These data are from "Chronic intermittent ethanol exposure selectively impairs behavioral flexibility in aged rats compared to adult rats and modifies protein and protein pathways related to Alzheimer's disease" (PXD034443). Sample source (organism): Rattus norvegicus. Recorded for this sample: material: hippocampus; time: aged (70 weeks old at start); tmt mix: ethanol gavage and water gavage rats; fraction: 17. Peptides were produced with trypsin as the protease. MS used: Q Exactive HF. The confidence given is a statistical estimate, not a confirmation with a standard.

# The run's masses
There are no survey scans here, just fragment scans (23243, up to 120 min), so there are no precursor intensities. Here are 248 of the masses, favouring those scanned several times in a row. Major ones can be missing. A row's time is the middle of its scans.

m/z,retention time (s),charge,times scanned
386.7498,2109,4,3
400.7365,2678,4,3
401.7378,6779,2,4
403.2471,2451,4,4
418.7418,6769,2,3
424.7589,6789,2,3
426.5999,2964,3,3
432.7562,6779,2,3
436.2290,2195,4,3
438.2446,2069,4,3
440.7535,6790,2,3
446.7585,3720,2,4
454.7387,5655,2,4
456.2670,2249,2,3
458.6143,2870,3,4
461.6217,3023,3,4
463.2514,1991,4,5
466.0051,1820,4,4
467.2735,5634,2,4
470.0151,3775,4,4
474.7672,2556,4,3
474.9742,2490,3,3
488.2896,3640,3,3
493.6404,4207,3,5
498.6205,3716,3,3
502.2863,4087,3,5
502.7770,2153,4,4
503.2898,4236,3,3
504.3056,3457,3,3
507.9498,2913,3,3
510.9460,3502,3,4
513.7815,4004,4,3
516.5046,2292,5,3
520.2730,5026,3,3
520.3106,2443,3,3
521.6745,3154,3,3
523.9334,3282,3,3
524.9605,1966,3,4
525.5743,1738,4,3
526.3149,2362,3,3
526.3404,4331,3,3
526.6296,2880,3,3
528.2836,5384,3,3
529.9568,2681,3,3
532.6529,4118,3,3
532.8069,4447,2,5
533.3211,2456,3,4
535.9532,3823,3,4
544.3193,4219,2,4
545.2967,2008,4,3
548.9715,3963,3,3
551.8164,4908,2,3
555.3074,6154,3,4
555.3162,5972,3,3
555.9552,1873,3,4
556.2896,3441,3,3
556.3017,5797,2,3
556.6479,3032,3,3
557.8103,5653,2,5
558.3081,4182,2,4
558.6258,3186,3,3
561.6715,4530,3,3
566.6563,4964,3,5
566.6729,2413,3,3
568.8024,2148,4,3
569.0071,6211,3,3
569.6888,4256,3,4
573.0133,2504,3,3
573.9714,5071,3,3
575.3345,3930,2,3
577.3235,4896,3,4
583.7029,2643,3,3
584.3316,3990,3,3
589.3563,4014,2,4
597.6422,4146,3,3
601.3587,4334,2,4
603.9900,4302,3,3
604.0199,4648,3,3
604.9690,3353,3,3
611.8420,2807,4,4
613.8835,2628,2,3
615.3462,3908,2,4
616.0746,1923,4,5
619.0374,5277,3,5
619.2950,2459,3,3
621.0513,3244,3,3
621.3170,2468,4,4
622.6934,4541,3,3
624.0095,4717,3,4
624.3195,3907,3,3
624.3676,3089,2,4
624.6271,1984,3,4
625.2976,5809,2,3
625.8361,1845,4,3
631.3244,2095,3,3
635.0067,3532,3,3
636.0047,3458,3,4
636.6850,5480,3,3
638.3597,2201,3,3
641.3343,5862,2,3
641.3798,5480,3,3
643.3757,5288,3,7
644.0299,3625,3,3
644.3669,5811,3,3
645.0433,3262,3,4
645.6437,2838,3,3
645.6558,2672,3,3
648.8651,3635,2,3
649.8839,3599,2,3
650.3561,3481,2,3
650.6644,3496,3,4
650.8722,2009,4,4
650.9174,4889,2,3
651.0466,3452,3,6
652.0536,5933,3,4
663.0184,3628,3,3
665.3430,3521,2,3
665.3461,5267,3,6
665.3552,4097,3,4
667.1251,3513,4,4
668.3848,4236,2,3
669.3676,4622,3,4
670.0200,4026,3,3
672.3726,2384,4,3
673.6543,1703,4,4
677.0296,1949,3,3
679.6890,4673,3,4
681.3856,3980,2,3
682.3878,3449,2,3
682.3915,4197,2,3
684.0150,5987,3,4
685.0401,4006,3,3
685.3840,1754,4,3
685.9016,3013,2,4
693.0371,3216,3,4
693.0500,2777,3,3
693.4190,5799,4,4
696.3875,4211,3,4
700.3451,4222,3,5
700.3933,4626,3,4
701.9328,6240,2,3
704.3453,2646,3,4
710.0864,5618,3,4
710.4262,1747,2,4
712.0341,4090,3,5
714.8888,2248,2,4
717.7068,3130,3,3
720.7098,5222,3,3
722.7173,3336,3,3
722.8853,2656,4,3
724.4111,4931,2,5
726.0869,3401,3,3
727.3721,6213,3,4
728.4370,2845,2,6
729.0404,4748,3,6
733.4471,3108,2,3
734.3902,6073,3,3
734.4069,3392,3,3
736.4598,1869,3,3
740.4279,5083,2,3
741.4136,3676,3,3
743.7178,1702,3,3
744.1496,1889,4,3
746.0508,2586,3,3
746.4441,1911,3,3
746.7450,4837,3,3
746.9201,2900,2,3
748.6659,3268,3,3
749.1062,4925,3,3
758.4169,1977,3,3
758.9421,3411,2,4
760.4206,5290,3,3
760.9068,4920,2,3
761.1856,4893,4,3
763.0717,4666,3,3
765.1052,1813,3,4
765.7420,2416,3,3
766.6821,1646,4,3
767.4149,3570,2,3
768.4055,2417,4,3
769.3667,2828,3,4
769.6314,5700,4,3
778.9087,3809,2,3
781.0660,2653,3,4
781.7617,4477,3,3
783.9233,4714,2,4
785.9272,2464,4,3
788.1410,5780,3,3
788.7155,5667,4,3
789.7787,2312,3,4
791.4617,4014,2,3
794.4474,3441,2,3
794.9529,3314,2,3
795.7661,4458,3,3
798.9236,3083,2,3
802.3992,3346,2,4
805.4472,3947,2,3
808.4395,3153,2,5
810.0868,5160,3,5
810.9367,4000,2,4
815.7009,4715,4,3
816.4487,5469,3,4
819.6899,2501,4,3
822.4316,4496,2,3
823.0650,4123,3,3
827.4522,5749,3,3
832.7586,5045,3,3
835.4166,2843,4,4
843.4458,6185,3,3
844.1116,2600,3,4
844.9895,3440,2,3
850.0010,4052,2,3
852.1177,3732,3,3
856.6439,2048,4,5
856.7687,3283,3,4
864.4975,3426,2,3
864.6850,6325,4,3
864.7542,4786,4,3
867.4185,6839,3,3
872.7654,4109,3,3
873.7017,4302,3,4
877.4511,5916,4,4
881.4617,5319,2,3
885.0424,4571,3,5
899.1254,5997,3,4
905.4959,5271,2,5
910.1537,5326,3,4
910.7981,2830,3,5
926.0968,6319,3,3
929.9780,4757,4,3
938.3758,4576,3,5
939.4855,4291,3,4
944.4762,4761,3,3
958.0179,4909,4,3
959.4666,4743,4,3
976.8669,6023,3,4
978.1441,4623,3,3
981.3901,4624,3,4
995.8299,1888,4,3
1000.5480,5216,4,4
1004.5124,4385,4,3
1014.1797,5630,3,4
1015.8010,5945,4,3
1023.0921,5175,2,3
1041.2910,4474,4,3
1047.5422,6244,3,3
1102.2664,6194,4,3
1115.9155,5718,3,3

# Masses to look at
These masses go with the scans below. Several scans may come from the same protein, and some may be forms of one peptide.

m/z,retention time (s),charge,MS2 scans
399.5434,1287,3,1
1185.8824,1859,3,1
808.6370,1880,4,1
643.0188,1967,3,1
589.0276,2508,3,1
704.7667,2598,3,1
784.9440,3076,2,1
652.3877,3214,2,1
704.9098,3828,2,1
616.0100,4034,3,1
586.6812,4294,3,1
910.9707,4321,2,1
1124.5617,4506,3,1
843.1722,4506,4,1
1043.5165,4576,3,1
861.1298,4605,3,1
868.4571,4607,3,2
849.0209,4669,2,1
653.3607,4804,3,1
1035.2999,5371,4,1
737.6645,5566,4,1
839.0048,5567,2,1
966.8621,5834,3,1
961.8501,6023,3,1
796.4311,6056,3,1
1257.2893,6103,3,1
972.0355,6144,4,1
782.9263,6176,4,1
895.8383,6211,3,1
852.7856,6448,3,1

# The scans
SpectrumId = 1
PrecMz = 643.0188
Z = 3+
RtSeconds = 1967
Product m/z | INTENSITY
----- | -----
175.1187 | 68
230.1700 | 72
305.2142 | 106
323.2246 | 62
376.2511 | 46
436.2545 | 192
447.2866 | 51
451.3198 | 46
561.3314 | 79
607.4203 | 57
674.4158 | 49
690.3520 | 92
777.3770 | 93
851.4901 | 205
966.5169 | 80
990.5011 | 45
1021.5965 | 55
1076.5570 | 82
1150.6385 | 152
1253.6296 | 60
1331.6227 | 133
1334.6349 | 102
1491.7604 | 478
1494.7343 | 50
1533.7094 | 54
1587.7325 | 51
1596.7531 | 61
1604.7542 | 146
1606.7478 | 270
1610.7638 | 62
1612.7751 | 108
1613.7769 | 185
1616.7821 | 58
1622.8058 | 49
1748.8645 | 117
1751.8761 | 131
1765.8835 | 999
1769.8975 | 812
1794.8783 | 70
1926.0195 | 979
Match: [+304.2071]-AANIATDDERDK[+304.2071], probability 90%
Fragment ions: y(4) at 851.4901, whole tag at 305.2142, b(8) at 1076.5570, y(5) at 966.5169, b(3) at 561.3314, y(8) at 1253.6296, b(2) at 447.2866, b(4) at 674.4158, b(1) at 376.2511, y(1) at 451.3198

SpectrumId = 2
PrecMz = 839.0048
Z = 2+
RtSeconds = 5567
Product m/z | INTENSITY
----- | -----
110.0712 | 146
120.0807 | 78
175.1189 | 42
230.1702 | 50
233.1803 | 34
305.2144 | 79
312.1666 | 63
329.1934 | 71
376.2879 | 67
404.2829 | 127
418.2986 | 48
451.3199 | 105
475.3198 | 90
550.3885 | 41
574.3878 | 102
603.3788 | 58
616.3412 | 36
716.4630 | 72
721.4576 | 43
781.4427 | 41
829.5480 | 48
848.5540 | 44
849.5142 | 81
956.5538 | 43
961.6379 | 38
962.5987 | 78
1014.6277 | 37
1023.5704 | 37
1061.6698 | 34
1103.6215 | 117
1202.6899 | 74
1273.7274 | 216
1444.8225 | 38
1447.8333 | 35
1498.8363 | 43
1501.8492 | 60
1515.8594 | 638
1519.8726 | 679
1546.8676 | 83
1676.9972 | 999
Match: [+304.2071]-VAVFQLVSSLPGR, probability 99%
Fragment ions: precursor at 1676.9972, y(12) at 1273.7274, b(1) at 404.2829, y(10) at 1103.6215, b(3) at 574.3878, b(2) at 475.3198, b(5) at 849.5142, whole tag at 305.2144, b(6) at 962.5987, imm(F) at 120.0807, y(11) at 1202.6899, y(3) at 329.1934, a(1) at 376.2879, y(3)-NH3 at 312.1666, y(9) at 956.5538, b(4) at 721.4576, y(1) at 175.1189, y(6) at 616.3412, b(7) at 1061.6698

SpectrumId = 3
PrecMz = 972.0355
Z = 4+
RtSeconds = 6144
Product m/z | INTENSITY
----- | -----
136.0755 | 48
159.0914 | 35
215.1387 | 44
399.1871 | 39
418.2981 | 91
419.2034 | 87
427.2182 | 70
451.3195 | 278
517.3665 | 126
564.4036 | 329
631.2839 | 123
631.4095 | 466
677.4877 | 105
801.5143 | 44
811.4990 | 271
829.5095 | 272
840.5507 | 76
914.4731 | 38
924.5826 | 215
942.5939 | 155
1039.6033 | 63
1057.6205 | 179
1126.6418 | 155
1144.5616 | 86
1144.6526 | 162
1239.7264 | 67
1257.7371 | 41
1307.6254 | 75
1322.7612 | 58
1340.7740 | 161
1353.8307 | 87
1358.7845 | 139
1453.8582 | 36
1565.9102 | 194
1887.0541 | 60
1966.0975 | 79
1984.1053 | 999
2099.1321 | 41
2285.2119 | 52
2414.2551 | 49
Match: [+304.2071]-IVNPTLDSLTLEWDPPSHPN[+0.9840]GILTEYILK[+304.2071], probability 95%
Fragment ions: y(15) at 1984.1053, b(3) at 631.4095, y(2) at 564.4036, y(1) at 451.3195, b(5) at 829.5095, b(5)-H2O at 811.4990, b(6)-H2O at 924.5826, y(11) at 1565.9102, b(7) at 1057.6205, b(8) at 1144.6526, b(10)-H2O at 1340.7740, b(6) at 942.5939, b(8)-H2O at 1126.6418, b(10) at 1358.7845, b(2) at 517.3665, internal-PPSHPN[+0.9840] at 631.2839, y(3) at 677.4877, b(1) at 418.2981, y(9) at 1353.8307, internal-PPSH at 419.2034, y(15)-H2O at 1966.0975, y(4) at 840.5507, internal-PTLD at 427.2182, b(9)-H2O at 1239.7264, b(7)-H2O at 1039.6033, y(14) at 1887.0541, y(17) at 2285.2119, y(18) at 2414.2551, imm(Y) at 136.0755, a(5) at 801.5143, internal-TL at 215.1387, b(9) at 1257.7371, y(16) at 2099.1321, b(11)-H2O at 1453.8582, imm(W) at 159.0914

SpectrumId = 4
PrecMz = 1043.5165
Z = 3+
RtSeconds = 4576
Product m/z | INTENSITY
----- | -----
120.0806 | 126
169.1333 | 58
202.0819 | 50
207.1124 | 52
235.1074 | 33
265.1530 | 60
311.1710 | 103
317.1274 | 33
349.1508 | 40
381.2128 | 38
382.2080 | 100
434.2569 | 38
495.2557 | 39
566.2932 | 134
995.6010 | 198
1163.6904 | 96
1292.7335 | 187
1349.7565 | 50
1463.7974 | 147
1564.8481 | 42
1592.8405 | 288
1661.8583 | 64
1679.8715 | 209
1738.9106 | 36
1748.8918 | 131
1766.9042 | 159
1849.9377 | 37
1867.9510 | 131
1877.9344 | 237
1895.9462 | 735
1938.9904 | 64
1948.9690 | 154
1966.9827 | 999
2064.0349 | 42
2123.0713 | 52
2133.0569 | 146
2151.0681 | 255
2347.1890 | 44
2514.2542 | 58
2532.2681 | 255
Match: [+304.2071]-EK[+304.2071]EPAEGNESSEAPSPVNAMNSFV, probability 99%
Fragment ions: b(13) at 1966.9827, b(12) at 1895.9462, b(9) at 1592.8405, b(15) at 2151.0681, b(19) at 2532.2681, b(12)-H2O at 1877.9344, b(10) at 1679.8715, b(3) at 995.6010, b(6) at 1292.7335, b(11) at 1766.9042, b(13)-H2O at 1948.9690, b(8) at 1463.7974, b(15)-H2O at 2133.0569, internal-PSPVNA at 566.2932, b(11)-H2O at 1748.8918, a(12) at 1867.9510, imm(F) at 120.0806, internal-PVN at 311.1710, internal-PVNA at 382.2080, b(5) at 1163.6904, a(13) at 1938.9904, b(10)-H2O at 1661.8583, y(2) at 265.1530, b(19)-H2O at 2514.2542, a(15) at 2123.0713, internal-SF-CO at 207.1124, internal-NS at 202.0819, b(7) at 1349.7565, b(17) at 2347.1890, a(9) at 1564.8481, b(14) at 2064.0349, internal-NSF at 349.1508, internal-PSPVN at 495.2557, internal-PSPV at 381.2128, b(1) at 434.2569, a(11) at 1738.9106, internal-SF at 235.1074, internal-NAM at 317.1274

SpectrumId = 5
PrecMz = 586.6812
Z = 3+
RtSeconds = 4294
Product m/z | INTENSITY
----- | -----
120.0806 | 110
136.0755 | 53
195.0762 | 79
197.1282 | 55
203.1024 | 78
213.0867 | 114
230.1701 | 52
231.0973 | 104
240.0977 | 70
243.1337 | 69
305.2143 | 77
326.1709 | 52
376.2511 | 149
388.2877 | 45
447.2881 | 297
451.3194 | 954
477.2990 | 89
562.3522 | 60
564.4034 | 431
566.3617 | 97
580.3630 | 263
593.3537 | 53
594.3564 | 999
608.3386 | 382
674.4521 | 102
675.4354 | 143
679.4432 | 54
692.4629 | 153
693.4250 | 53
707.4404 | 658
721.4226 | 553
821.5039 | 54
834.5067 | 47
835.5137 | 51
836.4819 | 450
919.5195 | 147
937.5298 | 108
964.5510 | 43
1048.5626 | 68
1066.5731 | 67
Match: [+304.2071]-AAFLETEQLK[+304.2071], probability 99%
Fragment ions: b(3) at 594.3564, y(1) at 451.3194, b(4) at 707.4404, b(5) at 836.4819, y(2) at 564.4034, b(2) at 447.2881, y(3) at 692.4629, b(1) at 376.2511, b(6)-H2O at 919.5195, y(3)-NH3 at 675.4354, internal-ET-H2O at 213.0867, imm(F) at 120.0806, b(6) at 937.5298, internal-ET at 231.0973, y(3)-H2O at 674.4521, a(3) at 566.3617, internal-ET-CO at 203.1024, whole tag at 305.2143, internal-LE at 243.1337, b(7)-H2O at 1048.5626, b(7) at 1066.5731, a(4) at 679.4432, y(4) at 821.5039

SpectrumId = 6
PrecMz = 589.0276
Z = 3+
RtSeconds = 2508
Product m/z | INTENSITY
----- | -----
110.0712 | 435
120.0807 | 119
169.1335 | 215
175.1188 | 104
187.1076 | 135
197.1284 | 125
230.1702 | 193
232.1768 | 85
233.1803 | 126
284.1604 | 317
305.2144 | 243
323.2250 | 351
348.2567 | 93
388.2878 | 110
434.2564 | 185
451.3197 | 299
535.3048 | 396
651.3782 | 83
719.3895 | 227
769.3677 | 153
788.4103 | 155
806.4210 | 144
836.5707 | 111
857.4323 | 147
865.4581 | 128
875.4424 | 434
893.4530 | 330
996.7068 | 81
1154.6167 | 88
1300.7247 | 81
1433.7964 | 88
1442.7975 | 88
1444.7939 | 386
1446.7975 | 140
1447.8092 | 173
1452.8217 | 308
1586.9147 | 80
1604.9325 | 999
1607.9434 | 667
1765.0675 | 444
Match: not identified

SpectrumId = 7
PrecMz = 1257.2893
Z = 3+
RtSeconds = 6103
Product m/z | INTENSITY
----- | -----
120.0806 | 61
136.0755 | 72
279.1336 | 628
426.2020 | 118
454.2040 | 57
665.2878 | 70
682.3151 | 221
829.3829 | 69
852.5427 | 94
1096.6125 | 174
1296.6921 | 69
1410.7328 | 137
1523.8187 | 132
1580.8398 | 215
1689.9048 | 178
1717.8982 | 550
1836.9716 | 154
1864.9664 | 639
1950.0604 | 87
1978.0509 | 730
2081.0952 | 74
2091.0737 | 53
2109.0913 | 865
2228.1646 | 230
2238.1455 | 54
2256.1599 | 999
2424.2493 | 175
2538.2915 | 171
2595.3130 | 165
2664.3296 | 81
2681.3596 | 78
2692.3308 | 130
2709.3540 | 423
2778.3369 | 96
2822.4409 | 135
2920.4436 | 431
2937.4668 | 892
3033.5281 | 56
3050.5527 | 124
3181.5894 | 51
Match: [+304.2071]-K[+304.2071]DEDAENLGHFIMFPANGNIDLMYFPY, probability 99%
Fragment ions: b(14) at 2256.1599, b(21) at 2937.4668, b(13) at 2109.0913, b(12) at 1978.0509, b(11) at 1864.9664, y(2) at 279.1336, b(10) at 1717.8982, b(21)-NH3 at 2920.4436, b(19) at 2709.3540, a(14) at 2228.1646, b(9) at 1580.8398, a(10) at 1689.9048, b(16) at 2424.2493, b(4) at 1096.6125, b(17) at 2538.2915, b(18) at 2595.3130, a(11) at 1836.9716, b(7) at 1410.7328, b(20) at 2822.4409, b(8) at 1523.8187, b(19)-NH3 at 2692.3308, b(22) at 3050.5527, y(3) at 426.2020, b(2) at 852.5427, a(12) at 1950.0604, a(19) at 2681.3596, a(13) at 2081.0952, imm(Y) at 136.0755, b(6) at 1296.6921, imm(F) at 120.0806, internal-PANGN at 454.2040, b(22)-NH3 at 3033.5281, b(14)-H2O at 2238.1455, b(13)-H2O at 2091.0737, b(23) at 3181.5894

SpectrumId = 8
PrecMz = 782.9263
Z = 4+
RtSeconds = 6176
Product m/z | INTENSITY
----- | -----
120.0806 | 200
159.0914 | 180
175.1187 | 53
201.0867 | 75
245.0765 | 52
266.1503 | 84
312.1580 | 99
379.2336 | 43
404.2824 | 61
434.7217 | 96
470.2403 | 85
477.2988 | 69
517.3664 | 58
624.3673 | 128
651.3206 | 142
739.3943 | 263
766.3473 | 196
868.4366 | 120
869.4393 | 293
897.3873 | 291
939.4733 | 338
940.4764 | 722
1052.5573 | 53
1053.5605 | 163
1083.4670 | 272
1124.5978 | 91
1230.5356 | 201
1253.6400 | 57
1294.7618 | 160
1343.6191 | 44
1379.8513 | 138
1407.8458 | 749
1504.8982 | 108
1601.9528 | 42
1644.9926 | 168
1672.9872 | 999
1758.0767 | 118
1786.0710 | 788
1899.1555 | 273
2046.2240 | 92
Match: [+304.2071]-VLPC[+57.0215]RPPIGLPPAIIFWMDNSFQR, probability 99%
Fragment ions: b(13) at 1672.9872, b(14) at 1786.0710, b(10) at 1407.8458, y(7) at 897.3873, b(15) at 1899.1555, y(8) at 1083.4670, y(9) at 1230.5356, imm(F) at 120.0806, y(6) at 766.3473, imm(W) at 159.0914, a(13) at 1644.9926, b(9) at 1294.7618, y(5) at 651.3206, a(10) at 1379.8513, a(14) at 1758.0767, b(11) at 1504.8982, b(16) at 2046.2240, internal-PPA at 266.1503, b(1) at 404.2824, b(2) at 517.3664, y(1) at 175.1187, y(10) at 1343.6191, internal-LPPA at 379.2336, b(12) at 1601.9528

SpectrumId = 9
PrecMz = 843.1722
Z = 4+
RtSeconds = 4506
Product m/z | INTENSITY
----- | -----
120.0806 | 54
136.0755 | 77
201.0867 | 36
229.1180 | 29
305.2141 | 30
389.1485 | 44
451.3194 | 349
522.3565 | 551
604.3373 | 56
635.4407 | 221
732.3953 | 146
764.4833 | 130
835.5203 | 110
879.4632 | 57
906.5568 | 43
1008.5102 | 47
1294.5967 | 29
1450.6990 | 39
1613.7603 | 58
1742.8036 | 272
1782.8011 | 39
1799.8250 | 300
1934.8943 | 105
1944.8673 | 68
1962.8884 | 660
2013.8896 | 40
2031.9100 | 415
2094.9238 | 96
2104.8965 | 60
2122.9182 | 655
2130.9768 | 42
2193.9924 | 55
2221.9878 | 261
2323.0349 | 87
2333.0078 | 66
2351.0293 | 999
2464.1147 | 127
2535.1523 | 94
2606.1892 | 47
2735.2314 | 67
Match: [+304.2071]-NANQFEGNDRYEGYC[+57.0215]VELAAEIAK[+304.2071], probability 99%
Fragment ions: b(17) at 2351.0293, b(14) at 1962.8884, b(15) at 2122.9182, y(2) at 522.3565, y(1) at 451.3194, b(13) at 1799.8250, b(12) at 1742.8036, b(16) at 2221.9878, y(3) at 635.4407, b(4) at 732.3953, y(4) at 764.4833, b(18) at 2464.1147, y(5) at 835.5203, a(14) at 1934.8943, a(15) at 2094.9238, b(19) at 2535.1523, a(17) at 2323.0349, imm(Y) at 136.0755, b(14)-H2O at 1944.8673, b(21) at 2735.2314, b(17)-H2O at 2333.0078, b(15)-H2O at 2104.8965, b(11) at 1613.7603, b(5) at 879.4632, b(3) at 604.3373, a(16) at 2193.9924, imm(F) at 120.0806, b(6) at 1008.5102, b(20) at 2606.1892, internal-C[+57.0215]VE at 389.1485, y(6) at 906.5568, b(10) at 1450.6990, b(13)-NH3 at 1782.8011, internal-AE at 201.0867, whole tag at 305.2141, b(9) at 1294.5967, internal-VE at 229.1180

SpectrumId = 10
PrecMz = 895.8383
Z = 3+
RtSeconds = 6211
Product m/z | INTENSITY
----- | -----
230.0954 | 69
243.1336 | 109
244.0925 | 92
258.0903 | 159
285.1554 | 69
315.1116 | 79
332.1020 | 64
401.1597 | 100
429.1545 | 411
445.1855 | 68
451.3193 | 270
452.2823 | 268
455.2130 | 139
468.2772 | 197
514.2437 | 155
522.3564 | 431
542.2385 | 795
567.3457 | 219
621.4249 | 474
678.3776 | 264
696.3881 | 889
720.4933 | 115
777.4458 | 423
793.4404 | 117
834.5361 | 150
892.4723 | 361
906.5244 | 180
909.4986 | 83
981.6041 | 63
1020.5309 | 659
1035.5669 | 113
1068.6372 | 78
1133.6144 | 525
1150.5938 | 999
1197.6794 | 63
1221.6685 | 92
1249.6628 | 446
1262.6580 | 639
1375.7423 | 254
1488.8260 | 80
Match: [+304.2071]-FPEVDQLEIIESFNVVAK[+304.2071], probability 99%
Fragment ions: b(6) at 1020.5309, b(8) at 1262.6580, b(7) at 1133.6144, y(3) at 621.4249, y(2) at 522.3564, b(4) at 777.4458, b(5) at 892.4723, y(1) at 451.3193, b(1) at 452.2823, b(3) at 678.3776, b(9) at 1375.7423, y(5) at 834.5361, y(4) at 720.4933, internal-LE at 243.1336, internal-DQ at 244.0925, b(10) at 1488.8260, y(7) at 1068.6372, y(8) at 1197.6794, y(6) at 981.6041

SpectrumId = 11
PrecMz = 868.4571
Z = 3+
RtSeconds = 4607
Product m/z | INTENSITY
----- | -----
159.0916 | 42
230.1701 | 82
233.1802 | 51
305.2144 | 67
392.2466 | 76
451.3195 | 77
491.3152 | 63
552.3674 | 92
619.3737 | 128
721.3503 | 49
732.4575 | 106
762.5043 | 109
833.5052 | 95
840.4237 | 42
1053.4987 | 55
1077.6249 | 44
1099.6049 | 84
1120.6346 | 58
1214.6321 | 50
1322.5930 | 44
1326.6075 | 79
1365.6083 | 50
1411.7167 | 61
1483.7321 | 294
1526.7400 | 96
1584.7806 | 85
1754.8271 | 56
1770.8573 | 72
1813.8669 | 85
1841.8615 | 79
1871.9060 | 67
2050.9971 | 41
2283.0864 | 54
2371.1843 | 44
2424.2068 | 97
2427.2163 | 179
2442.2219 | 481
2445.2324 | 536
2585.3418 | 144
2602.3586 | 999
Match: [+304.2071]-SVQLTWTPGDDNNSPITK[+304.2071] + a sodium ion in place of a proton (+21.982 Da) (site open), probability 90%
Fragment ions: y(11) at 1483.7321, b(3) at 619.3737, y(4) at 762.5043, b(4) at 732.4575, b(11) at 1526.7400, b(5) at 833.5052, y(2) at 552.3674, a(14) at 1813.8669, y(12) at 1584.7806, b(14) at 1841.8615, y(1) at 451.3195, b(1) at 392.2466, y(13) at 1770.8573, y(14) at 1871.9060, whole tag at 305.2144, b(2) at 491.3152, b(10) at 1411.7167, b(7) at 1120.6346, b(13) at 1754.8271, y(7) at 1077.6249, imm(W) at 159.0916

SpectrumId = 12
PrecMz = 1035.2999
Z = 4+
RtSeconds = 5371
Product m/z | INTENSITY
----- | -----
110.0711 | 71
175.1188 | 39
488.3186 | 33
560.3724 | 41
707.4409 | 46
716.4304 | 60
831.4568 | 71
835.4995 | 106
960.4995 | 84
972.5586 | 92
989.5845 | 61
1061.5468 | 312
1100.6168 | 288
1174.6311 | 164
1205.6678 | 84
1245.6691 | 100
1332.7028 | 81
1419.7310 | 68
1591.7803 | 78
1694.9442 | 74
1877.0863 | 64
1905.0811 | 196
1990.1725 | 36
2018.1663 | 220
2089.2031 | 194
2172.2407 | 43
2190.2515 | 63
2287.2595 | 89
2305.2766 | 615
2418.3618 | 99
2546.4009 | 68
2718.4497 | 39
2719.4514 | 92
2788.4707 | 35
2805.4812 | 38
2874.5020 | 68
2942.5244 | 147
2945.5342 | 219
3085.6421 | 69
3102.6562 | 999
Match: [+304.2071]-AALFQHQPPRPFPIIATDLEGDSSAITEDEVTLVR, probability 99%
Fragment ions: b(18) at 2305.2766, y(9) at 1061.5468, b(7) at 1100.6168, b(15) at 2018.1663, b(14) at 1905.0811, b(16) at 2089.2031, y(10) at 1174.6311, b(5) at 835.4995, y(11) at 1245.6691, b(19) at 2418.3618, b(22) at 2719.4514, b(6) at 972.5586, b(18)-H2O at 2287.2595, y(8) at 960.4995, y(12) at 1332.7028, y(15) at 1591.7803, b(12) at 1694.9442, imm(H) at 110.0711, y(7) at 831.4568, y(13) at 1419.7310, a(14) at 1877.0863, b(17) at 2190.2515, y(6) at 716.4304, b(4) at 707.4409, b(17)-H2O at 2172.2407, b(3) at 560.3724, y(1) at 175.1188, a(15) at 1990.1725, b(23)-H2O at 2788.4707, y(4) at 488.3186

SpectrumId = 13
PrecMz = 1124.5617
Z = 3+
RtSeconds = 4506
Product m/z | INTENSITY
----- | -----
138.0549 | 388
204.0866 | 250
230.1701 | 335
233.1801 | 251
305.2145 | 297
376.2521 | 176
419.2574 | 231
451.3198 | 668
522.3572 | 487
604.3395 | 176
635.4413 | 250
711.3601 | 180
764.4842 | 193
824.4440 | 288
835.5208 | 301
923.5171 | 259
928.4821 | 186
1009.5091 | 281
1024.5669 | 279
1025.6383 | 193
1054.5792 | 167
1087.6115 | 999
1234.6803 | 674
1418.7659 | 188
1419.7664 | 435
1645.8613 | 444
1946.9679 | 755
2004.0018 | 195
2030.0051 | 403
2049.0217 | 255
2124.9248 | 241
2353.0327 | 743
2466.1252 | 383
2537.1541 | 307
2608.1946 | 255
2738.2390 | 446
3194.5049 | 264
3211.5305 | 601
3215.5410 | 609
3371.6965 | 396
Match: [+304.2071]-NANQFEGNDRYEGYC[+57.0215]VELAAEIAK[+304.2071] at M+2, probability 90%
Fragment ions: y(1) at 451.3198, y(2) at 522.3572, y(5) at 835.5208, whole tag at 305.2145, y(3) at 635.4413, b(1) at 419.2574, y(4) at 764.4842, b(3) at 604.3395

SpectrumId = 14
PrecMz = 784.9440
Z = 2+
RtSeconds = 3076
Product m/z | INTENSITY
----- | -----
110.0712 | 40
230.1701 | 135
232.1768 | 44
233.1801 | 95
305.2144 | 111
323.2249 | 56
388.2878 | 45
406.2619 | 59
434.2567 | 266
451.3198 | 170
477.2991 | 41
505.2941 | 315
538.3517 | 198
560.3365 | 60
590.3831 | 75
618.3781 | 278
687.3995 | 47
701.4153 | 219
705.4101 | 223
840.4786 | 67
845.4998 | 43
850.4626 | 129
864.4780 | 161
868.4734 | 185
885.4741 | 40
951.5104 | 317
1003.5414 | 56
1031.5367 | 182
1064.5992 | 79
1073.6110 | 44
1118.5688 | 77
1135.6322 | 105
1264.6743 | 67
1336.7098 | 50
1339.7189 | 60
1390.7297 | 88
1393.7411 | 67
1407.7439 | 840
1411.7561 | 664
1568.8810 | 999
Match: [+304.2071]-EAISYYSK[+304.2071], probability 99%
Fragment ions: precursor at 1568.8810, y(5) at 951.5104, b(2) at 505.2941, b(3) at 618.3781, b(1) at 434.2567, b(4) at 705.4101, y(3) at 701.4153, y(2) at 538.3517, b(5) at 868.4734, b(6) at 1031.5367, y(1) at 451.3198, y(4) at 864.4780, b(5)-H2O at 850.4626, whole tag at 305.2144, y(7) at 1135.6322, y(6) at 1064.5992, b(7) at 1118.5688, a(3) at 590.3831, a(5) at 840.4786, a(1) at 406.2619, a(6) at 1003.5414, b(4)-H2O at 687.3995, a(2) at 477.2991

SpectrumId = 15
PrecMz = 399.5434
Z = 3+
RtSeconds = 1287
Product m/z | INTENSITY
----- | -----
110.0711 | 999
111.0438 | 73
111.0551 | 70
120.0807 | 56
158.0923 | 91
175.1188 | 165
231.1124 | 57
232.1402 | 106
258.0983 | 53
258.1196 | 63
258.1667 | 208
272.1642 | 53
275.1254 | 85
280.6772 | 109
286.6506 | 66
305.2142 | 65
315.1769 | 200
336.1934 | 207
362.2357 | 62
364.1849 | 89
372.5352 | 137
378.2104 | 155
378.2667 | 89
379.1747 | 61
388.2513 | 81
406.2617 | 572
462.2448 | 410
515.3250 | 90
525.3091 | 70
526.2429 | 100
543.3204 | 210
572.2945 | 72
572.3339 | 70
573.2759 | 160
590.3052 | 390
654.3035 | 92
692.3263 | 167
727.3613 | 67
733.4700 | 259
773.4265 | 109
Match: [+304.2071]-THQFM[+15.9949]GR, probability 99%
Fragment ions: imm(H) at 110.0711, b(1) at 406.2617, y(4)-CH4SO at 462.2448, y(5)-CH4SO at 590.3052, b(2) at 543.3204, b(3)++ at 336.1934, y(3)-CH4SO at 315.1769, y(1) at 175.1188, precursor-CH4SO+++ at 378.2104, y(2) at 232.1402, y(4) at 526.2429, y(5) at 654.3035, y(1)-NH3 at 158.0923, a(2) at 515.3250, a(1) at 378.2667, b(2)-H2O at 525.3091, y(6)-CH4SO at 727.3613, whole tag at 305.2142, y(3) at 379.1747, imm(F) at 120.0807, b(2)++ at 272.1642

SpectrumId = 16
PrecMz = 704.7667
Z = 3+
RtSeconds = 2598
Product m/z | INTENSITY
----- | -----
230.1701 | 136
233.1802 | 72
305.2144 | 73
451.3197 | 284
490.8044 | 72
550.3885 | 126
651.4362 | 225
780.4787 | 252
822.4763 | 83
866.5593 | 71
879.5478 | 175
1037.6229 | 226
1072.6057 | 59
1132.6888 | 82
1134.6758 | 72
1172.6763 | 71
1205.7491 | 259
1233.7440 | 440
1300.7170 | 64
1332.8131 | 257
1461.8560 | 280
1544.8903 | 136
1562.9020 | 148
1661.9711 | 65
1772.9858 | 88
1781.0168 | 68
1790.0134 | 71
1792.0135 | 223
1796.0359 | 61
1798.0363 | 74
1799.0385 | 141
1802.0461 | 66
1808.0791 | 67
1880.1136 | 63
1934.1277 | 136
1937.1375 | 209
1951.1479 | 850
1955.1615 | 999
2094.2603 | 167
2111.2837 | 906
Match: [+304.2071]-K[+304.2071]ENGPVVETVK[+304.2071], probability 99%
Fragment ions: b(6) at 1233.7440, y(1) at 451.3197, b(8) at 1461.8560, a(6) at 1205.7491, b(7) at 1332.8131, y(4) at 780.4787, b(4) at 1037.6229, y(3) at 651.4362, y(5) at 879.5478, b(9) at 1562.9020, b(9)-H2O at 1544.8903, y(2) at 550.3885, b(10)-H2O++ at 822.4763, y(8) at 1132.6888, whole tag at 305.2144, b(3)++ at 490.8044, b(5) at 1134.6758, b(2) at 866.5593, b(10) at 1661.9711

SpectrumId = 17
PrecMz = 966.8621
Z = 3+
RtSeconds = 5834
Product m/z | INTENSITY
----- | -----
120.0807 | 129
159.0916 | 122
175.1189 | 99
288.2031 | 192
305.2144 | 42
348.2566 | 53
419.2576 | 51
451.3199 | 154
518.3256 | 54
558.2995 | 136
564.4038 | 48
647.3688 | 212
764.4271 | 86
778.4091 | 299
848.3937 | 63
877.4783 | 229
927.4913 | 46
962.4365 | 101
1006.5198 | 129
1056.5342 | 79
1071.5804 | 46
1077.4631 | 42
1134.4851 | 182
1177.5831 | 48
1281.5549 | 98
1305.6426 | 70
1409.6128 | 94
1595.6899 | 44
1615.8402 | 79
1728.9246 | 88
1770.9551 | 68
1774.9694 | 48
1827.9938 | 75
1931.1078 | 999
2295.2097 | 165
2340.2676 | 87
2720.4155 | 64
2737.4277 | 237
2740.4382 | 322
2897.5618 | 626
Match: [+304.2071]-ALDWEREPSVQLVLTALDGGTPAR, probability 90%
Fragment ions: y(21) at 2295.2097, y(6) at 558.2995, imm(W) at 159.0916, y(1) at 175.1189, b(12) at 1728.9246, b(11) at 1615.8402, b(13) at 1827.9938, a(1) at 348.2566, y(11) at 1071.5804, whole tag at 305.2144

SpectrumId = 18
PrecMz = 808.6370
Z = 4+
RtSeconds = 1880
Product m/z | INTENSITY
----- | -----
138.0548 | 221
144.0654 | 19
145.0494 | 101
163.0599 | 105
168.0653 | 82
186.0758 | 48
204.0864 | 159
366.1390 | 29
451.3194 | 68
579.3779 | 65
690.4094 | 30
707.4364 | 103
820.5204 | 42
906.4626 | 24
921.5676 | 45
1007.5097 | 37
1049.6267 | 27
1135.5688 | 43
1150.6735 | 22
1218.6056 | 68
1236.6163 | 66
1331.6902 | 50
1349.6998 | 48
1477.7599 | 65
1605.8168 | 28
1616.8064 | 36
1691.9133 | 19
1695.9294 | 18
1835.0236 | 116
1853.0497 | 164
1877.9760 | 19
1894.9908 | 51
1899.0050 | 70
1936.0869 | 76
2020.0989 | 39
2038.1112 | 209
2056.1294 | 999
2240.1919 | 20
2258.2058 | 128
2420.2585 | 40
Match: [+304.2071]-FN[+1378.4757]HTQTIQQK[+304.2071], probability 90%
Fragment ions: Y1 at 2056.1294, HexNAc fragment oxonium at 138.0548, Y0 at 1853.0497, HexNAc oxonium at 204.0864, y(3) at 707.4364, HexNAc-2H2O oxonium at 168.0653, y(1) at 451.3194, y(2) at 579.3779, HexNAc-H2O oxonium at 186.0758, y(5) at 921.5676, y(4) at 820.5204, y(3)-NH3 at 690.4094, HexHexNAc oxonium at 366.1390, y(6) at 1049.6267, y(7) at 1150.6735, HexNAc fragment oxonium at 144.0654

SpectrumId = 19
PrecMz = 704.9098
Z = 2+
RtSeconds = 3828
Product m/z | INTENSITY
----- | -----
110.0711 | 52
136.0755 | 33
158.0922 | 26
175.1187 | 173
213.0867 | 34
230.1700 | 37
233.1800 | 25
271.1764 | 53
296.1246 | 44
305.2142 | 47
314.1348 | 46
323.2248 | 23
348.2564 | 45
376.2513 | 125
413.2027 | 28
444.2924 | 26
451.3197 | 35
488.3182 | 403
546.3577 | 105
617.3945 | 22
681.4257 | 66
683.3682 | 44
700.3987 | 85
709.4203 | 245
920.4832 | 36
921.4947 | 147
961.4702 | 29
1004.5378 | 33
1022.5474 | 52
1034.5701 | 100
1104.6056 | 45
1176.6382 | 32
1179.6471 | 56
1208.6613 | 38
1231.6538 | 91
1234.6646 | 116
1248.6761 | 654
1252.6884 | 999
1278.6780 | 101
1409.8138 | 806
Match: [+304.2071]-ALGYPDTVLR, probability 99%
Fragment ions: y(4) at 488.3182, b(4) at 709.4203, y(1) at 175.1187, b(6) at 921.4947, b(1) at 376.2513, b(3) at 546.3577, y(6) at 700.3987, a(4) at 681.4257, y(2)-NH3 at 271.1764, b(7) at 1022.5474, whole tag at 305.2142, internal-PDT at 314.1348, a(1) at 348.2564, internal-PDT-H2O at 296.1246, y(6)-NH3 at 683.3682, y(8) at 920.4832, imm(Y) at 136.0755, b(7)-H2O at 1004.5378, internal-PDTV at 413.2027, y(1)-NH3 at 158.0922

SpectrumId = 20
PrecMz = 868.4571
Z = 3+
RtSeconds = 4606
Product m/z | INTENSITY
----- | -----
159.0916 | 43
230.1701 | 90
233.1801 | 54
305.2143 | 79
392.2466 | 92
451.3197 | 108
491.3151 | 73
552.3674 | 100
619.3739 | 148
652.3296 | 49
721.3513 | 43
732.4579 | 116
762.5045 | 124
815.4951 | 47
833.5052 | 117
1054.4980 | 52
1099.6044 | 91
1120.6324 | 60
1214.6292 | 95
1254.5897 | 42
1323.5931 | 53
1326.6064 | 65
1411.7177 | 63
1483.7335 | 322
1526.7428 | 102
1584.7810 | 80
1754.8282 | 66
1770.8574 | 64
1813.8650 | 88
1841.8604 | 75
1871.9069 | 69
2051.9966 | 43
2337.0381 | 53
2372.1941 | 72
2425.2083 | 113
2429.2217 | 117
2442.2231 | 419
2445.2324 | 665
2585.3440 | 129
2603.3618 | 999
Same precursor as scan 11 and at about the same time. A modification may sit on another residue here, which would move the fragments between the two sites. Recurring here: scan 11's b(14), y(1), y(2), y(4), y(11), y(12), y(13) and y(14).
Match: [+304.2071]-SVQLTWTPGDDNNSPITK[+304.2071] with a sodium ion in place of a proton (+21.982 Da) (unlocalised), probability 90%
Fragment ions: precursor at 2603.3618, y(11) at 1483.7335, b(3) at 619.3739, y(4) at 762.5045, b(5) at 833.5052, b(4) at 732.4579, y(1) at 451.3197, b(11) at 1526.7428, y(2) at 552.3674, y(8) at 1214.6292, b(1) at 392.2466, a(14) at 1813.8650, y(12) at 1584.7810, whole tag at 305.2143, b(14) at 1841.8604, b(2) at 491.3151, y(14) at 1871.9069, b(13) at 1754.8282, y(13) at 1770.8574, b(7) at 1120.6324, b(5)-H2O at 815.4951, b(16) at 2051.9966, imm(W) at 159.0916

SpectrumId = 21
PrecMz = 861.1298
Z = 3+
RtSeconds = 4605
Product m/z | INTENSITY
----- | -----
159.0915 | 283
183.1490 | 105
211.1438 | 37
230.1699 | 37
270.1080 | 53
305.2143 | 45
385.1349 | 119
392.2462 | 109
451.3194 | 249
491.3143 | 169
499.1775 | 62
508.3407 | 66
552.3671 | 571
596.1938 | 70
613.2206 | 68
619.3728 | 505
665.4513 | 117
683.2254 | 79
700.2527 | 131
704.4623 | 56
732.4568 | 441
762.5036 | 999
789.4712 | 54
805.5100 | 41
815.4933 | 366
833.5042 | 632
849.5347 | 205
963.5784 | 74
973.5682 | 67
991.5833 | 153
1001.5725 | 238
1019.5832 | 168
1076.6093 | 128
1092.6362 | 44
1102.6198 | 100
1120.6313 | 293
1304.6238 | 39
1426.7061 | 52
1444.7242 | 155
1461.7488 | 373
Against scan 11, the neutral mass is about 21.98 Da lighter. The peaks in common include scan 11's b(2), b(3), b(4), b(5), b(7), y(1), y(2) and y(4). Moved by the same mass: that scan's y(11) to 1461.7488.
Match: [+304.2071]-SVQLTWTPGDDNNSPITK[+304.2071], probability 99%
Fragment ions: y(4) at 762.5036, b(5) at 833.5042, y(2) at 552.3671, b(3) at 619.3728, b(4) at 732.4568, y(11) at 1461.7488, b(5)-H2O at 815.4933, b(7) at 1120.6313, imm(W) at 159.0915, y(1) at 451.3194, b(6)-H2O at 1001.5725, y(5) at 849.5347, b(2) at 491.3143, b(6) at 1019.5832, y(11)-NH3 at 1444.7242, a(6) at 991.5833, internal-PGDD at 385.1349, y(3) at 665.4513, b(1) at 392.2462, internal-PI-CO at 183.1490, b(7)-H2O at 1102.6198, y(6) at 963.5784, internal-PGDDNN at 613.2206, internal-PGDDN at 499.1775, a(4) at 704.4623, internal-PGD at 270.1080, whole tag at 305.2143, a(7) at 1092.6362, a(5) at 805.5100, internal-PI at 211.1438

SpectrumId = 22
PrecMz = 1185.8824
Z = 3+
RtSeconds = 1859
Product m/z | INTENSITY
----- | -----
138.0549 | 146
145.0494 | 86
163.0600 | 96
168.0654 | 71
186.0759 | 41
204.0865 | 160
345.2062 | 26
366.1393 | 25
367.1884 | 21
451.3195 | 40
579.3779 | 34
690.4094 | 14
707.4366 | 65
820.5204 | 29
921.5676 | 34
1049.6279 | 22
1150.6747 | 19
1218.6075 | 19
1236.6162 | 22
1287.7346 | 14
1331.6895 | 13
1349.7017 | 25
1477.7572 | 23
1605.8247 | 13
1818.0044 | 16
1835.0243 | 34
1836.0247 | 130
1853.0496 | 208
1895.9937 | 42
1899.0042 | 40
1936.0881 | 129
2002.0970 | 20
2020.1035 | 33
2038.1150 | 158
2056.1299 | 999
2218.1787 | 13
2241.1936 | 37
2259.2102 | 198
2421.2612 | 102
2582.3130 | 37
Match: [+304.2071]-FN[+1702.5813]HTQTIQQK[+304.2071], probability 90%
Fragment ions: Y1 at 2056.1299, Y0 at 1853.0496, Y2 at 2259.2102, HexNAc oxonium at 204.0865, HexNAc fragment oxonium at 138.0549, Y3 at 2421.2612, HexNAc-2H2O oxonium at 168.0654, y(3) at 707.4366, HexNAc-H2O oxonium at 186.0759, y(1) at 451.3195, y(5) at 921.5676, y(2) at 579.3779, y(4) at 820.5204, HexHexNAc oxonium at 366.1393, y(6) at 1049.6279, y(7) at 1150.6747, y(8) at 1287.7346, y(3)-NH3 at 690.4094

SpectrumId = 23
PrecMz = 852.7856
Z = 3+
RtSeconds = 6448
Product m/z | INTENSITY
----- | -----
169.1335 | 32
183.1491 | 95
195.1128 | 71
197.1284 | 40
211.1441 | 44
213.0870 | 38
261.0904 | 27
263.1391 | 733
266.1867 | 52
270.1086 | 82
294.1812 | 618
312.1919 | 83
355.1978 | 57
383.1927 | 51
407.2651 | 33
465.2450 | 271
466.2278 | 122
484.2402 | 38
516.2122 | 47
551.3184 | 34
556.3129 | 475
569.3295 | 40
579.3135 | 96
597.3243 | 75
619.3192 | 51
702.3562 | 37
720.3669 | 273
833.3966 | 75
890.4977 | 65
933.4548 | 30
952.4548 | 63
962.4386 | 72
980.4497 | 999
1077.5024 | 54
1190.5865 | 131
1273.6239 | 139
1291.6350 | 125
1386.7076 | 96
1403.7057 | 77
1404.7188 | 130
Match: [+304.2071]-C[+57.0215]PGTMEPITLPDGLTLPPVPF, probability 99%
Fragment ions: b(6) at 980.4497, y(2) at 263.1391, internal-PPV at 294.1812, y(5) at 556.3129, b(4) at 720.3669, b(1) at 465.2450, b(9)-H2O at 1273.6239, b(8) at 1190.5865, b(10) at 1404.7188, b(9) at 1291.6350, b(10)-H2O at 1386.7076, internal-PI-CO at 183.1491, internal-PIT at 312.1919, internal-PDG at 270.1086, internal-PDGLTL at 597.3243, b(5)-H2O at 833.3966, b(6)-H2O at 962.4386, internal-PP at 195.1128, a(6) at 952.4548, b(7) at 1077.5024, internal-LPDG at 383.1927, b(3) at 619.3192, internal-PGTME at 516.2122, internal-PI at 211.1441, internal-PV at 197.1284, internal-PD at 213.0870, internal-PDGLT at 484.2402, b(4)-H2O at 702.3562, internal-LPPV at 407.2651, internal-PV-CO at 169.1335, internal-ME at 261.0904

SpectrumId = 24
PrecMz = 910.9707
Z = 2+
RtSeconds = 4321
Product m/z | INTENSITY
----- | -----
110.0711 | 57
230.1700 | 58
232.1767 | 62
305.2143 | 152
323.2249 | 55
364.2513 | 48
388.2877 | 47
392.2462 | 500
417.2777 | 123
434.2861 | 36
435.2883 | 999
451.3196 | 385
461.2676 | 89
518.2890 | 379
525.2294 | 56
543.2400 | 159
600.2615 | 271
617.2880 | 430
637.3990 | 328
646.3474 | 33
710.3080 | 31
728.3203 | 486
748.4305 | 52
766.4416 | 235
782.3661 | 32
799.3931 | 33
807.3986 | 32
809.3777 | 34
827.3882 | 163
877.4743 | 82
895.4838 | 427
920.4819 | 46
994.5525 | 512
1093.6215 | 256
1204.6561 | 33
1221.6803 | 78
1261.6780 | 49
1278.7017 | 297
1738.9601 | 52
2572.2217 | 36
Match: [+304.2071]-SC[+47.9847]GQVVEEWK[+304.2071], probability 90%
Fragment ions: y(5) at 994.5525, b(1) at 392.2462, b(4) at 728.3203, y(4) at 895.4838, y(1) at 451.3196, y(2) at 637.3990, y(8) at 1278.7017, b(3) at 600.2615, y(6) at 1093.6215, y(3) at 766.4416, b(5) at 827.3882, b(2) at 543.2400, whole tag at 305.2143, y(4)-H2O at 877.4743, y(7) at 1221.6803, b(2)-H2O at 525.2294, y(3)-H2O at 748.4305, y(8)-NH3 at 1261.6780, a(1) at 364.2513, b(5)-H2O at 809.3777, y(7)-NH3 at 1204.6561, a(5) at 799.3931, b(4)-H2O at 710.3080

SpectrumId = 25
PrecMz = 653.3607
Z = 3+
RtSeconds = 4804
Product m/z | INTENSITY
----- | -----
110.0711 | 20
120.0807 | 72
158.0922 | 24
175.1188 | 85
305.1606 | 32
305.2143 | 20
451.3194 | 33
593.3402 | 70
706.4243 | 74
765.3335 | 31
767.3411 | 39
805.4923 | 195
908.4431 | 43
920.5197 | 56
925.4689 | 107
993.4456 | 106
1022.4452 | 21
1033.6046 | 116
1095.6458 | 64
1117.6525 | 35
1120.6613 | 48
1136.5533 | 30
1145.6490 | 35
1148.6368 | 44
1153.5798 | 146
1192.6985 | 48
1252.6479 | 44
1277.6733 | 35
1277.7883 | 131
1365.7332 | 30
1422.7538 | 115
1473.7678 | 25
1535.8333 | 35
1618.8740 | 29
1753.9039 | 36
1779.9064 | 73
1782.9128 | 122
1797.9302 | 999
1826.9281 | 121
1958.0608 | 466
Match: [+304.2071]-YGREDLDVLGLTFR, probability 99%
Fragment ions: precursor at 1958.0608, y(7) at 805.4923, b(7) at 1153.5798, y(9) at 1033.6046, b(10) at 1422.7538, b(5) at 925.4689, y(1) at 175.1188, y(6) at 706.4243, imm(F) at 120.0807, y(5) at 593.3402, y(8) at 920.5197, y(10) at 1148.6368, b(8) at 1252.6479, b(5)-NH3 at 908.4431, y(11) at 1277.6733, b(11) at 1535.8333, y(2)-NH3 at 305.1606, b(7)-NH3 at 1136.5533, b(9) at 1365.7332, b(12)-H2O at 1618.8740, y(13)-NH3 at 1473.7678, y(1)-NH3 at 158.0922, whole tag at 305.2143

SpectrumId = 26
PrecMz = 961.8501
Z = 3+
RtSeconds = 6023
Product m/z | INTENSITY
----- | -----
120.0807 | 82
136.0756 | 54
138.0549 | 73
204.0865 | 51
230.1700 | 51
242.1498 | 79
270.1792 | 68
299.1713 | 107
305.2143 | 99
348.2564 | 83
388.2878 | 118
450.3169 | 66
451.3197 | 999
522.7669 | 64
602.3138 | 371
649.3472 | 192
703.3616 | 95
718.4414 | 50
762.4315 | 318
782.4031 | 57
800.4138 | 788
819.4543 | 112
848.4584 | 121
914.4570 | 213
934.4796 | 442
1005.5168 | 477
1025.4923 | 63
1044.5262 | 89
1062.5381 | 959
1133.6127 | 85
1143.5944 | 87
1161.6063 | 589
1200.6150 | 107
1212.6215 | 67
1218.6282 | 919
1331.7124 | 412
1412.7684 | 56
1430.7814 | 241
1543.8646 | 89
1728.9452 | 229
Match: [+304.2071]-TNELGDAGVGLVLQGLQNPTC[+47.9847]K[+304.2071], probability 90%
Fragment ions: y(1) at 451.3197, b(8) at 1062.5381, b(10) at 1218.6282, y(4) at 800.4138, b(9) at 1161.6063, b(7) at 1005.5168, b(6) at 934.4796, b(11) at 1331.7124, y(2) at 602.3138, b(4) at 762.4315, b(12) at 1430.7814, b(15) at 1728.9452, y(5) at 914.4570, b(3) at 649.3472, b(5) at 819.4543, b(10)-H2O at 1200.6150, internal-LQG at 299.1713, whole tag at 305.2143, y(3) at 703.3616, b(13) at 1543.8646, b(8)-H2O at 1044.5262, b(9)-H2O at 1143.5944, a(9) at 1133.6127, internal-LQ at 242.1498, internal-VGL at 270.1792, y(8) at 1212.6215, y(6)-NH3 at 1025.4923, y(4)-H2O at 782.4031, b(12)-H2O at 1412.7684

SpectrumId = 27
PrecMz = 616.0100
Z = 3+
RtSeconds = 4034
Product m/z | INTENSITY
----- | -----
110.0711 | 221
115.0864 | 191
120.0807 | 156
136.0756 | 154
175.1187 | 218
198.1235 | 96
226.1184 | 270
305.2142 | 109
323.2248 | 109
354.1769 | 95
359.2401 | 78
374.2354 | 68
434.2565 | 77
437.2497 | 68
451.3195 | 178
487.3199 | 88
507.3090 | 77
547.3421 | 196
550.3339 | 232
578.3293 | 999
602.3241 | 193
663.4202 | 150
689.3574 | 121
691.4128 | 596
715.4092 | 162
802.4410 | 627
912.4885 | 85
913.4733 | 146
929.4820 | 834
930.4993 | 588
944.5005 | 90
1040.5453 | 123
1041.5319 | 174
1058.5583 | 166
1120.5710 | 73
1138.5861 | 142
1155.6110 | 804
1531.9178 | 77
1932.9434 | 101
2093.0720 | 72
Match: [+304.2071]-C[+57.0215]LIPQQSINEAIR, probability 99%
Fragment ions: b(2) at 578.3293, y(10) at 1155.6110, y(7) at 802.4410, b(3) at 691.4128, y(8) at 930.4993, internal-PQ at 226.1184, a(2) at 550.3339, y(1) at 175.1187, y(5) at 602.3241, y(9)-NH3 at 1041.5319, y(9) at 1058.5583, y(6) at 715.4092, a(3) at 663.4202, y(8)-NH3 at 913.4733, y(10)-NH3 at 1138.5861, y(9)-H2O at 1040.5453, whole tag at 305.2142, internal-PQ-CO at 198.1235, internal-PQQ at 354.1769, y(8)-H2O at 912.4885, y(3) at 359.2401, a(1) at 437.2497

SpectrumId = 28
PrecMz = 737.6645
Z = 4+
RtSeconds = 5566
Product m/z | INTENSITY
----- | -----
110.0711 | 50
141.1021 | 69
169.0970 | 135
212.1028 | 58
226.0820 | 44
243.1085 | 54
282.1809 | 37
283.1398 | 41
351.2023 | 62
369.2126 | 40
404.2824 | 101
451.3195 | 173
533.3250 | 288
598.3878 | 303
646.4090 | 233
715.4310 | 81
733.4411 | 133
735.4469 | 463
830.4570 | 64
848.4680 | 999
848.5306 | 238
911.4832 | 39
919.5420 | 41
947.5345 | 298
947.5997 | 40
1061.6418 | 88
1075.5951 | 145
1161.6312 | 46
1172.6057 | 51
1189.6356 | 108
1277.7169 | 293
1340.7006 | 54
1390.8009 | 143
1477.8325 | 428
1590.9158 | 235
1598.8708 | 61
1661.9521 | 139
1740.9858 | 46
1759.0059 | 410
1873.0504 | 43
Match: [+304.2071]-VELSDVQNPAISISENVLHFK[+304.2071], probability 99%
Fragment ions: b(5) at 848.4680, y(3) at 735.4469, y(10) at 1477.8325, y(13) at 1759.0059, y(2) at 598.3878, b(6) at 947.5345, y(8) at 1277.7169, b(2) at 533.3250, y(4) at 848.5306, y(11) at 1590.9158, b(3) at 646.4090, y(1) at 451.3195, b(7) at 1075.5951, y(9) at 1390.8009, y(12) at 1661.9521, internal-PA at 169.0970, b(4) at 733.4411, b(8) at 1189.6356, b(1) at 404.2824, y(6) at 1061.6418, b(4)-H2O at 715.4310, internal-PA-CO at 141.1021, b(5)-H2O at 830.4570, internal-NP at 212.1028, b(10)-NH3 at 1340.7006, internal-QN at 243.1085, b(8)-NH3 at 1172.6057, imm(H) at 110.0711, y(13)-H2O at 1740.9858, y(14) at 1873.0504, internal-NPA at 283.1398, a(6) at 919.5420, internal-PAIS at 369.2126, y(5) at 947.5997, internal-PAI at 282.1809

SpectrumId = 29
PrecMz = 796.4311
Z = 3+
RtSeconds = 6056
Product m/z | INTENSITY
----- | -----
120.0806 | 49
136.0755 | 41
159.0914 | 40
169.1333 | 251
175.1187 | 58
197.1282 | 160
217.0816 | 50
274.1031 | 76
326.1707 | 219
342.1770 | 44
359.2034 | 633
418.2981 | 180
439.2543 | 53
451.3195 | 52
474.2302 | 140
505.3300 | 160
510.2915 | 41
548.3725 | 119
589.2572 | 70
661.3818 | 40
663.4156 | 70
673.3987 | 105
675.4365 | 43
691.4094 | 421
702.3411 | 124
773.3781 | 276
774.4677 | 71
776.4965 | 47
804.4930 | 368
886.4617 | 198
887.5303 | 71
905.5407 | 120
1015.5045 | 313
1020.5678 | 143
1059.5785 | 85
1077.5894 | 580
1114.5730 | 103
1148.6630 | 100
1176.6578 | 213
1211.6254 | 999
Match: [+304.2071]-ISWLTN[+0.9840]GVPVEIALDDPSR, probability 99%
Fragment ions: y(11) at 1211.6254, y(3) at 359.2034, b(7) at 1077.5894, b(3) at 691.4094, b(4) at 804.4930, y(9) at 1015.5045, y(7) at 773.3781, internal-VP-CO at 169.1333, internal-PVE at 326.1707, b(8) at 1176.6578, y(8) at 886.4617, b(1) at 418.2981, b(2) at 505.3300, internal-VP at 197.1282, b(6) at 1020.5678, y(4) at 474.2302, y(6) at 702.3411, b(5) at 905.5407, b(3)-H2O at 673.3987, y(10) at 1114.5730, a(8) at 1148.6630, b(7)-H2O at 1059.5785, internal-TN[+0.9840]G at 274.1031, b(5)-H2O at 887.5303, y(5) at 589.2572, a(3) at 663.4156, y(1) at 175.1187, internal-PVEI at 439.2543, internal-TN[+0.9840] at 217.0816, a(4) at 776.4965, y(3)-NH3 at 342.1770, internal-PVEIA at 510.2915, imm(W) at 159.0914

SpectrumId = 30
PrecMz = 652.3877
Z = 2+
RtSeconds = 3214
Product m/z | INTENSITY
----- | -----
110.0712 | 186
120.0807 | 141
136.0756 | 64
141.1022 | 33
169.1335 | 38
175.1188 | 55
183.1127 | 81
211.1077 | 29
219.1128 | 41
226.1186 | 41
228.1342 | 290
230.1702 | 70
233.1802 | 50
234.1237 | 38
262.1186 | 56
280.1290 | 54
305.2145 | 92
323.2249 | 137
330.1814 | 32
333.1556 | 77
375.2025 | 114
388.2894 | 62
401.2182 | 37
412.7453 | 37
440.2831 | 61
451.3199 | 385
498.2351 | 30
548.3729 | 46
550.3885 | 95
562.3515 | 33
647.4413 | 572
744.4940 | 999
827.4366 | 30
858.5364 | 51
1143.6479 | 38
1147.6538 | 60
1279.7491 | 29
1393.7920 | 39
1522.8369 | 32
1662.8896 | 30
Match: LNFANPPVK[+304.2071], probability 99%
Fragment ions: y(4) at 744.4940, y(3) at 647.4413, y(1) at 451.3199, b(2) at 228.1342, imm(F) at 120.0807, b(3) at 375.2025, y(2) at 550.3885, whole tag at 305.2145, internal-NFA at 333.1556, internal-NF at 262.1186, y(5) at 858.5364, internal-FA at 219.1128, internal-NF-CO at 234.1237, b(2)-NH3 at 211.1077

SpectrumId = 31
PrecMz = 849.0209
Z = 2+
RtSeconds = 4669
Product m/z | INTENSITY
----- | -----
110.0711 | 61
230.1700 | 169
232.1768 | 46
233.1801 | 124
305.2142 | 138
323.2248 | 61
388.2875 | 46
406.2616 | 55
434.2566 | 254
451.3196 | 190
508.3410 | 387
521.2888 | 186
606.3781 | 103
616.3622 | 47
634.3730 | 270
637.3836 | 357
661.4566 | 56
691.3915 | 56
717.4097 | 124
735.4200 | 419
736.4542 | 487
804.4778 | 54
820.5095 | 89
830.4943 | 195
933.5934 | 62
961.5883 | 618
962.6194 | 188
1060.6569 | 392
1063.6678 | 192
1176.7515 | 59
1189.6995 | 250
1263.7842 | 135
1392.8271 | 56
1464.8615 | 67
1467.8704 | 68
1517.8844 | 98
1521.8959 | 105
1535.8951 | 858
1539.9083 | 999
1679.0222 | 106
Match: [+304.2071]-ESLTLIVEGK[+304.2071], probability 99%
Fragment ions: b(6) at 961.5883, y(4) at 736.4542, b(4) at 735.4200, b(7) at 1060.6569, y(2) at 508.3410, y(3) at 637.3836, b(3) at 634.3730, b(1) at 434.2566, b(8) at 1189.6995, b(5)-H2O at 830.4943, y(7) at 1063.6678, y(1) at 451.3196, y(6) at 962.6194, b(2) at 521.2888, whole tag at 305.2142, y(9) at 1263.7842, b(4)-H2O at 717.4097, a(3) at 606.3781, a(6) at 933.5934, y(8) at 1176.7515, a(1) at 406.2616, b(3)-H2O at 616.3622

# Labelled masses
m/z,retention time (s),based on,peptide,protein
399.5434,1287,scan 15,[+304.2071]-THQFM[+15.9949]GR,Atp1b2
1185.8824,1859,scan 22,[+304.2071]-FN[+1702.5813]HTQTIQQK[+304.2071],Nrcam
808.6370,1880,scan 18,[+304.2071]-FN[+1378.4757]HTQTIQQK[+304.2071],Nrcam
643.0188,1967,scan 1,[+304.2071]-AANIATDDERDK[+304.2071],Atp1b2
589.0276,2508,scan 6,unknown,-
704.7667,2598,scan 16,[+304.2071]-K[+304.2071]ENGPVVETVK[+304.2071],Pnpt1
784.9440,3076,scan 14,[+304.2071]-EAISYYSK[+304.2071],Trappc9
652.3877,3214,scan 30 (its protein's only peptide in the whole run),LNFANPPVK[+304.2071],Map2k4 (rests on one peptide)
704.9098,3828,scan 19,[+304.2071]-ALGYPDTVLR,Rnh1
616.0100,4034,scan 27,[+304.2071]-C[+57.0215]LIPQQSINEAIR,Gria1
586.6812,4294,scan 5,[+304.2071]-AAFLETEQLK[+304.2071],Alcam
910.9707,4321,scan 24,[+304.2071]-SC[+47.9847]GQVVEEWK[+304.2071],Atp1b2
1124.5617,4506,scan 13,[+304.2071]-NANQFEGNDRYEGYC[+57.0215]VELAAEIAK[+304.2071] at M+2,Gria1
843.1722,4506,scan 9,[+304.2071]-NANQFEGNDRYEGYC[+57.0215]VELAAEIAK[+304.2071],Gria1
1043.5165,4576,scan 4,[+304.2071]-EK[+304.2071]EPAEGNESSEAPSPVNAMNSFV,Nrcam
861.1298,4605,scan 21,[+304.2071]-SVQLTWTPGDDNNSPITK[+304.2071],Nrcam
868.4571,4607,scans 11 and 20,[+304.2071]-SVQLTWTPGDDNNSPITK[+304.2071] + a sodium ion in place of a proton (+21.982 Da) (site open),Nrcam
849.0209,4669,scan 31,[+304.2071]-ESLTLIVEGK[+304.2071],Alcam
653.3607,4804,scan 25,[+304.2071]-YGREDLDVLGLTFR,Arrb1
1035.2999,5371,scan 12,[+304.2071]-AALFQHQPPRPFPIIATDLEGDSSAITEDEVTLVR,Phkg2
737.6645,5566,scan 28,[+304.2071]-VELSDVQNPAISISENVLHFK[+304.2071],Hacd3
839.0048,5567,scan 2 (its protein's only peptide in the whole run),[+304.2071]-VAVFQLVSSLPGR,Tecpr2 (rests on one peptide)
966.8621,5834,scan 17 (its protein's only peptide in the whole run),[+304.2071]-ALDWEREPSVQLVLTALDGGTPAR,Pcdhgc3 (rests on one peptide)
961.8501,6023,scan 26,[+304.2071]-TNELGDAGVGLVLQGLQNPTC[+47.9847]K[+304.2071],Rnh1
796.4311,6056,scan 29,[+304.2071]-ISWLTN[+0.9840]GVPVEIALDDPSR,Nrcam
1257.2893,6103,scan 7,[+304.2071]-K[+304.2071]DEDAENLGHFIMFPANGNIDLMYFPY,Atp1b2
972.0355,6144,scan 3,[+304.2071]-IVNPTLDSLTLEWDPPSHPN[+0.9840]GILTEYILK[+304.2071],Nrcam
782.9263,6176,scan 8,[+304.2071]-VLPC[+57.0215]RPPIGLPPAIIFWMDNSFQR,Nrcam
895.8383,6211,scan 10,[+304.2071]-FPEVDQLEIIESFNVVAK[+304.2071],Pnpt1
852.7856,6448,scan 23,[+304.2071]-C[+57.0215]PGTMEPITLPDGLTLPPVPF,Trappc9

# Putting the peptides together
- Scans 1, 7, 15 and 24: 4 peptides of Sodium/potassium-transporting ATPase subunit beta-2 (Atp1b2, P13638). These scans cover residues 9-18, 26-32, 204-230 and 265-276 of its 290 residues.
- Scans 3, 4, 8, 11, 18, 20, 21, 22 and 29: 6 peptides of Neuronal cell adhesion molecule (Nrcam, P97686). These scans cover residues 164-187, 222-231, 392-410, 662-679, 960-988 and 1191-1214 of its 1214 residues.
- Scans 5 and 31: 2 peptides of CD166 antigen (Alcam, O35112). These scans cover residues 143-152 and 406-415 of its 583 residues.
- Scans 9, 13 and 27: 2 peptides of Glutamate receptor 1 (Gria1, P19490). These scans cover residues 425-448 and 843-855 of its 907 residues.
- Scans 10 and 16: 2 peptides of Polyribonucleotide nucleotidyltransferase 1, mitochondrial (Pnpt1, G3V6G7). These scans cover residues 328-345 and 601-611 of its 784 residues.
- Scans 14 and 23: 2 peptides of Trafficking protein particle complex subunit 9 (Trappc9, E9PU02). These scans cover residues 320-327 and 505-525 of its 1139 residues.
- Scans 19 and 26: 2 peptides of Ribonuclease inhibitor (Rnh1, P29315). These scans cover residues 60-81 and 359-368 of its 456 residues.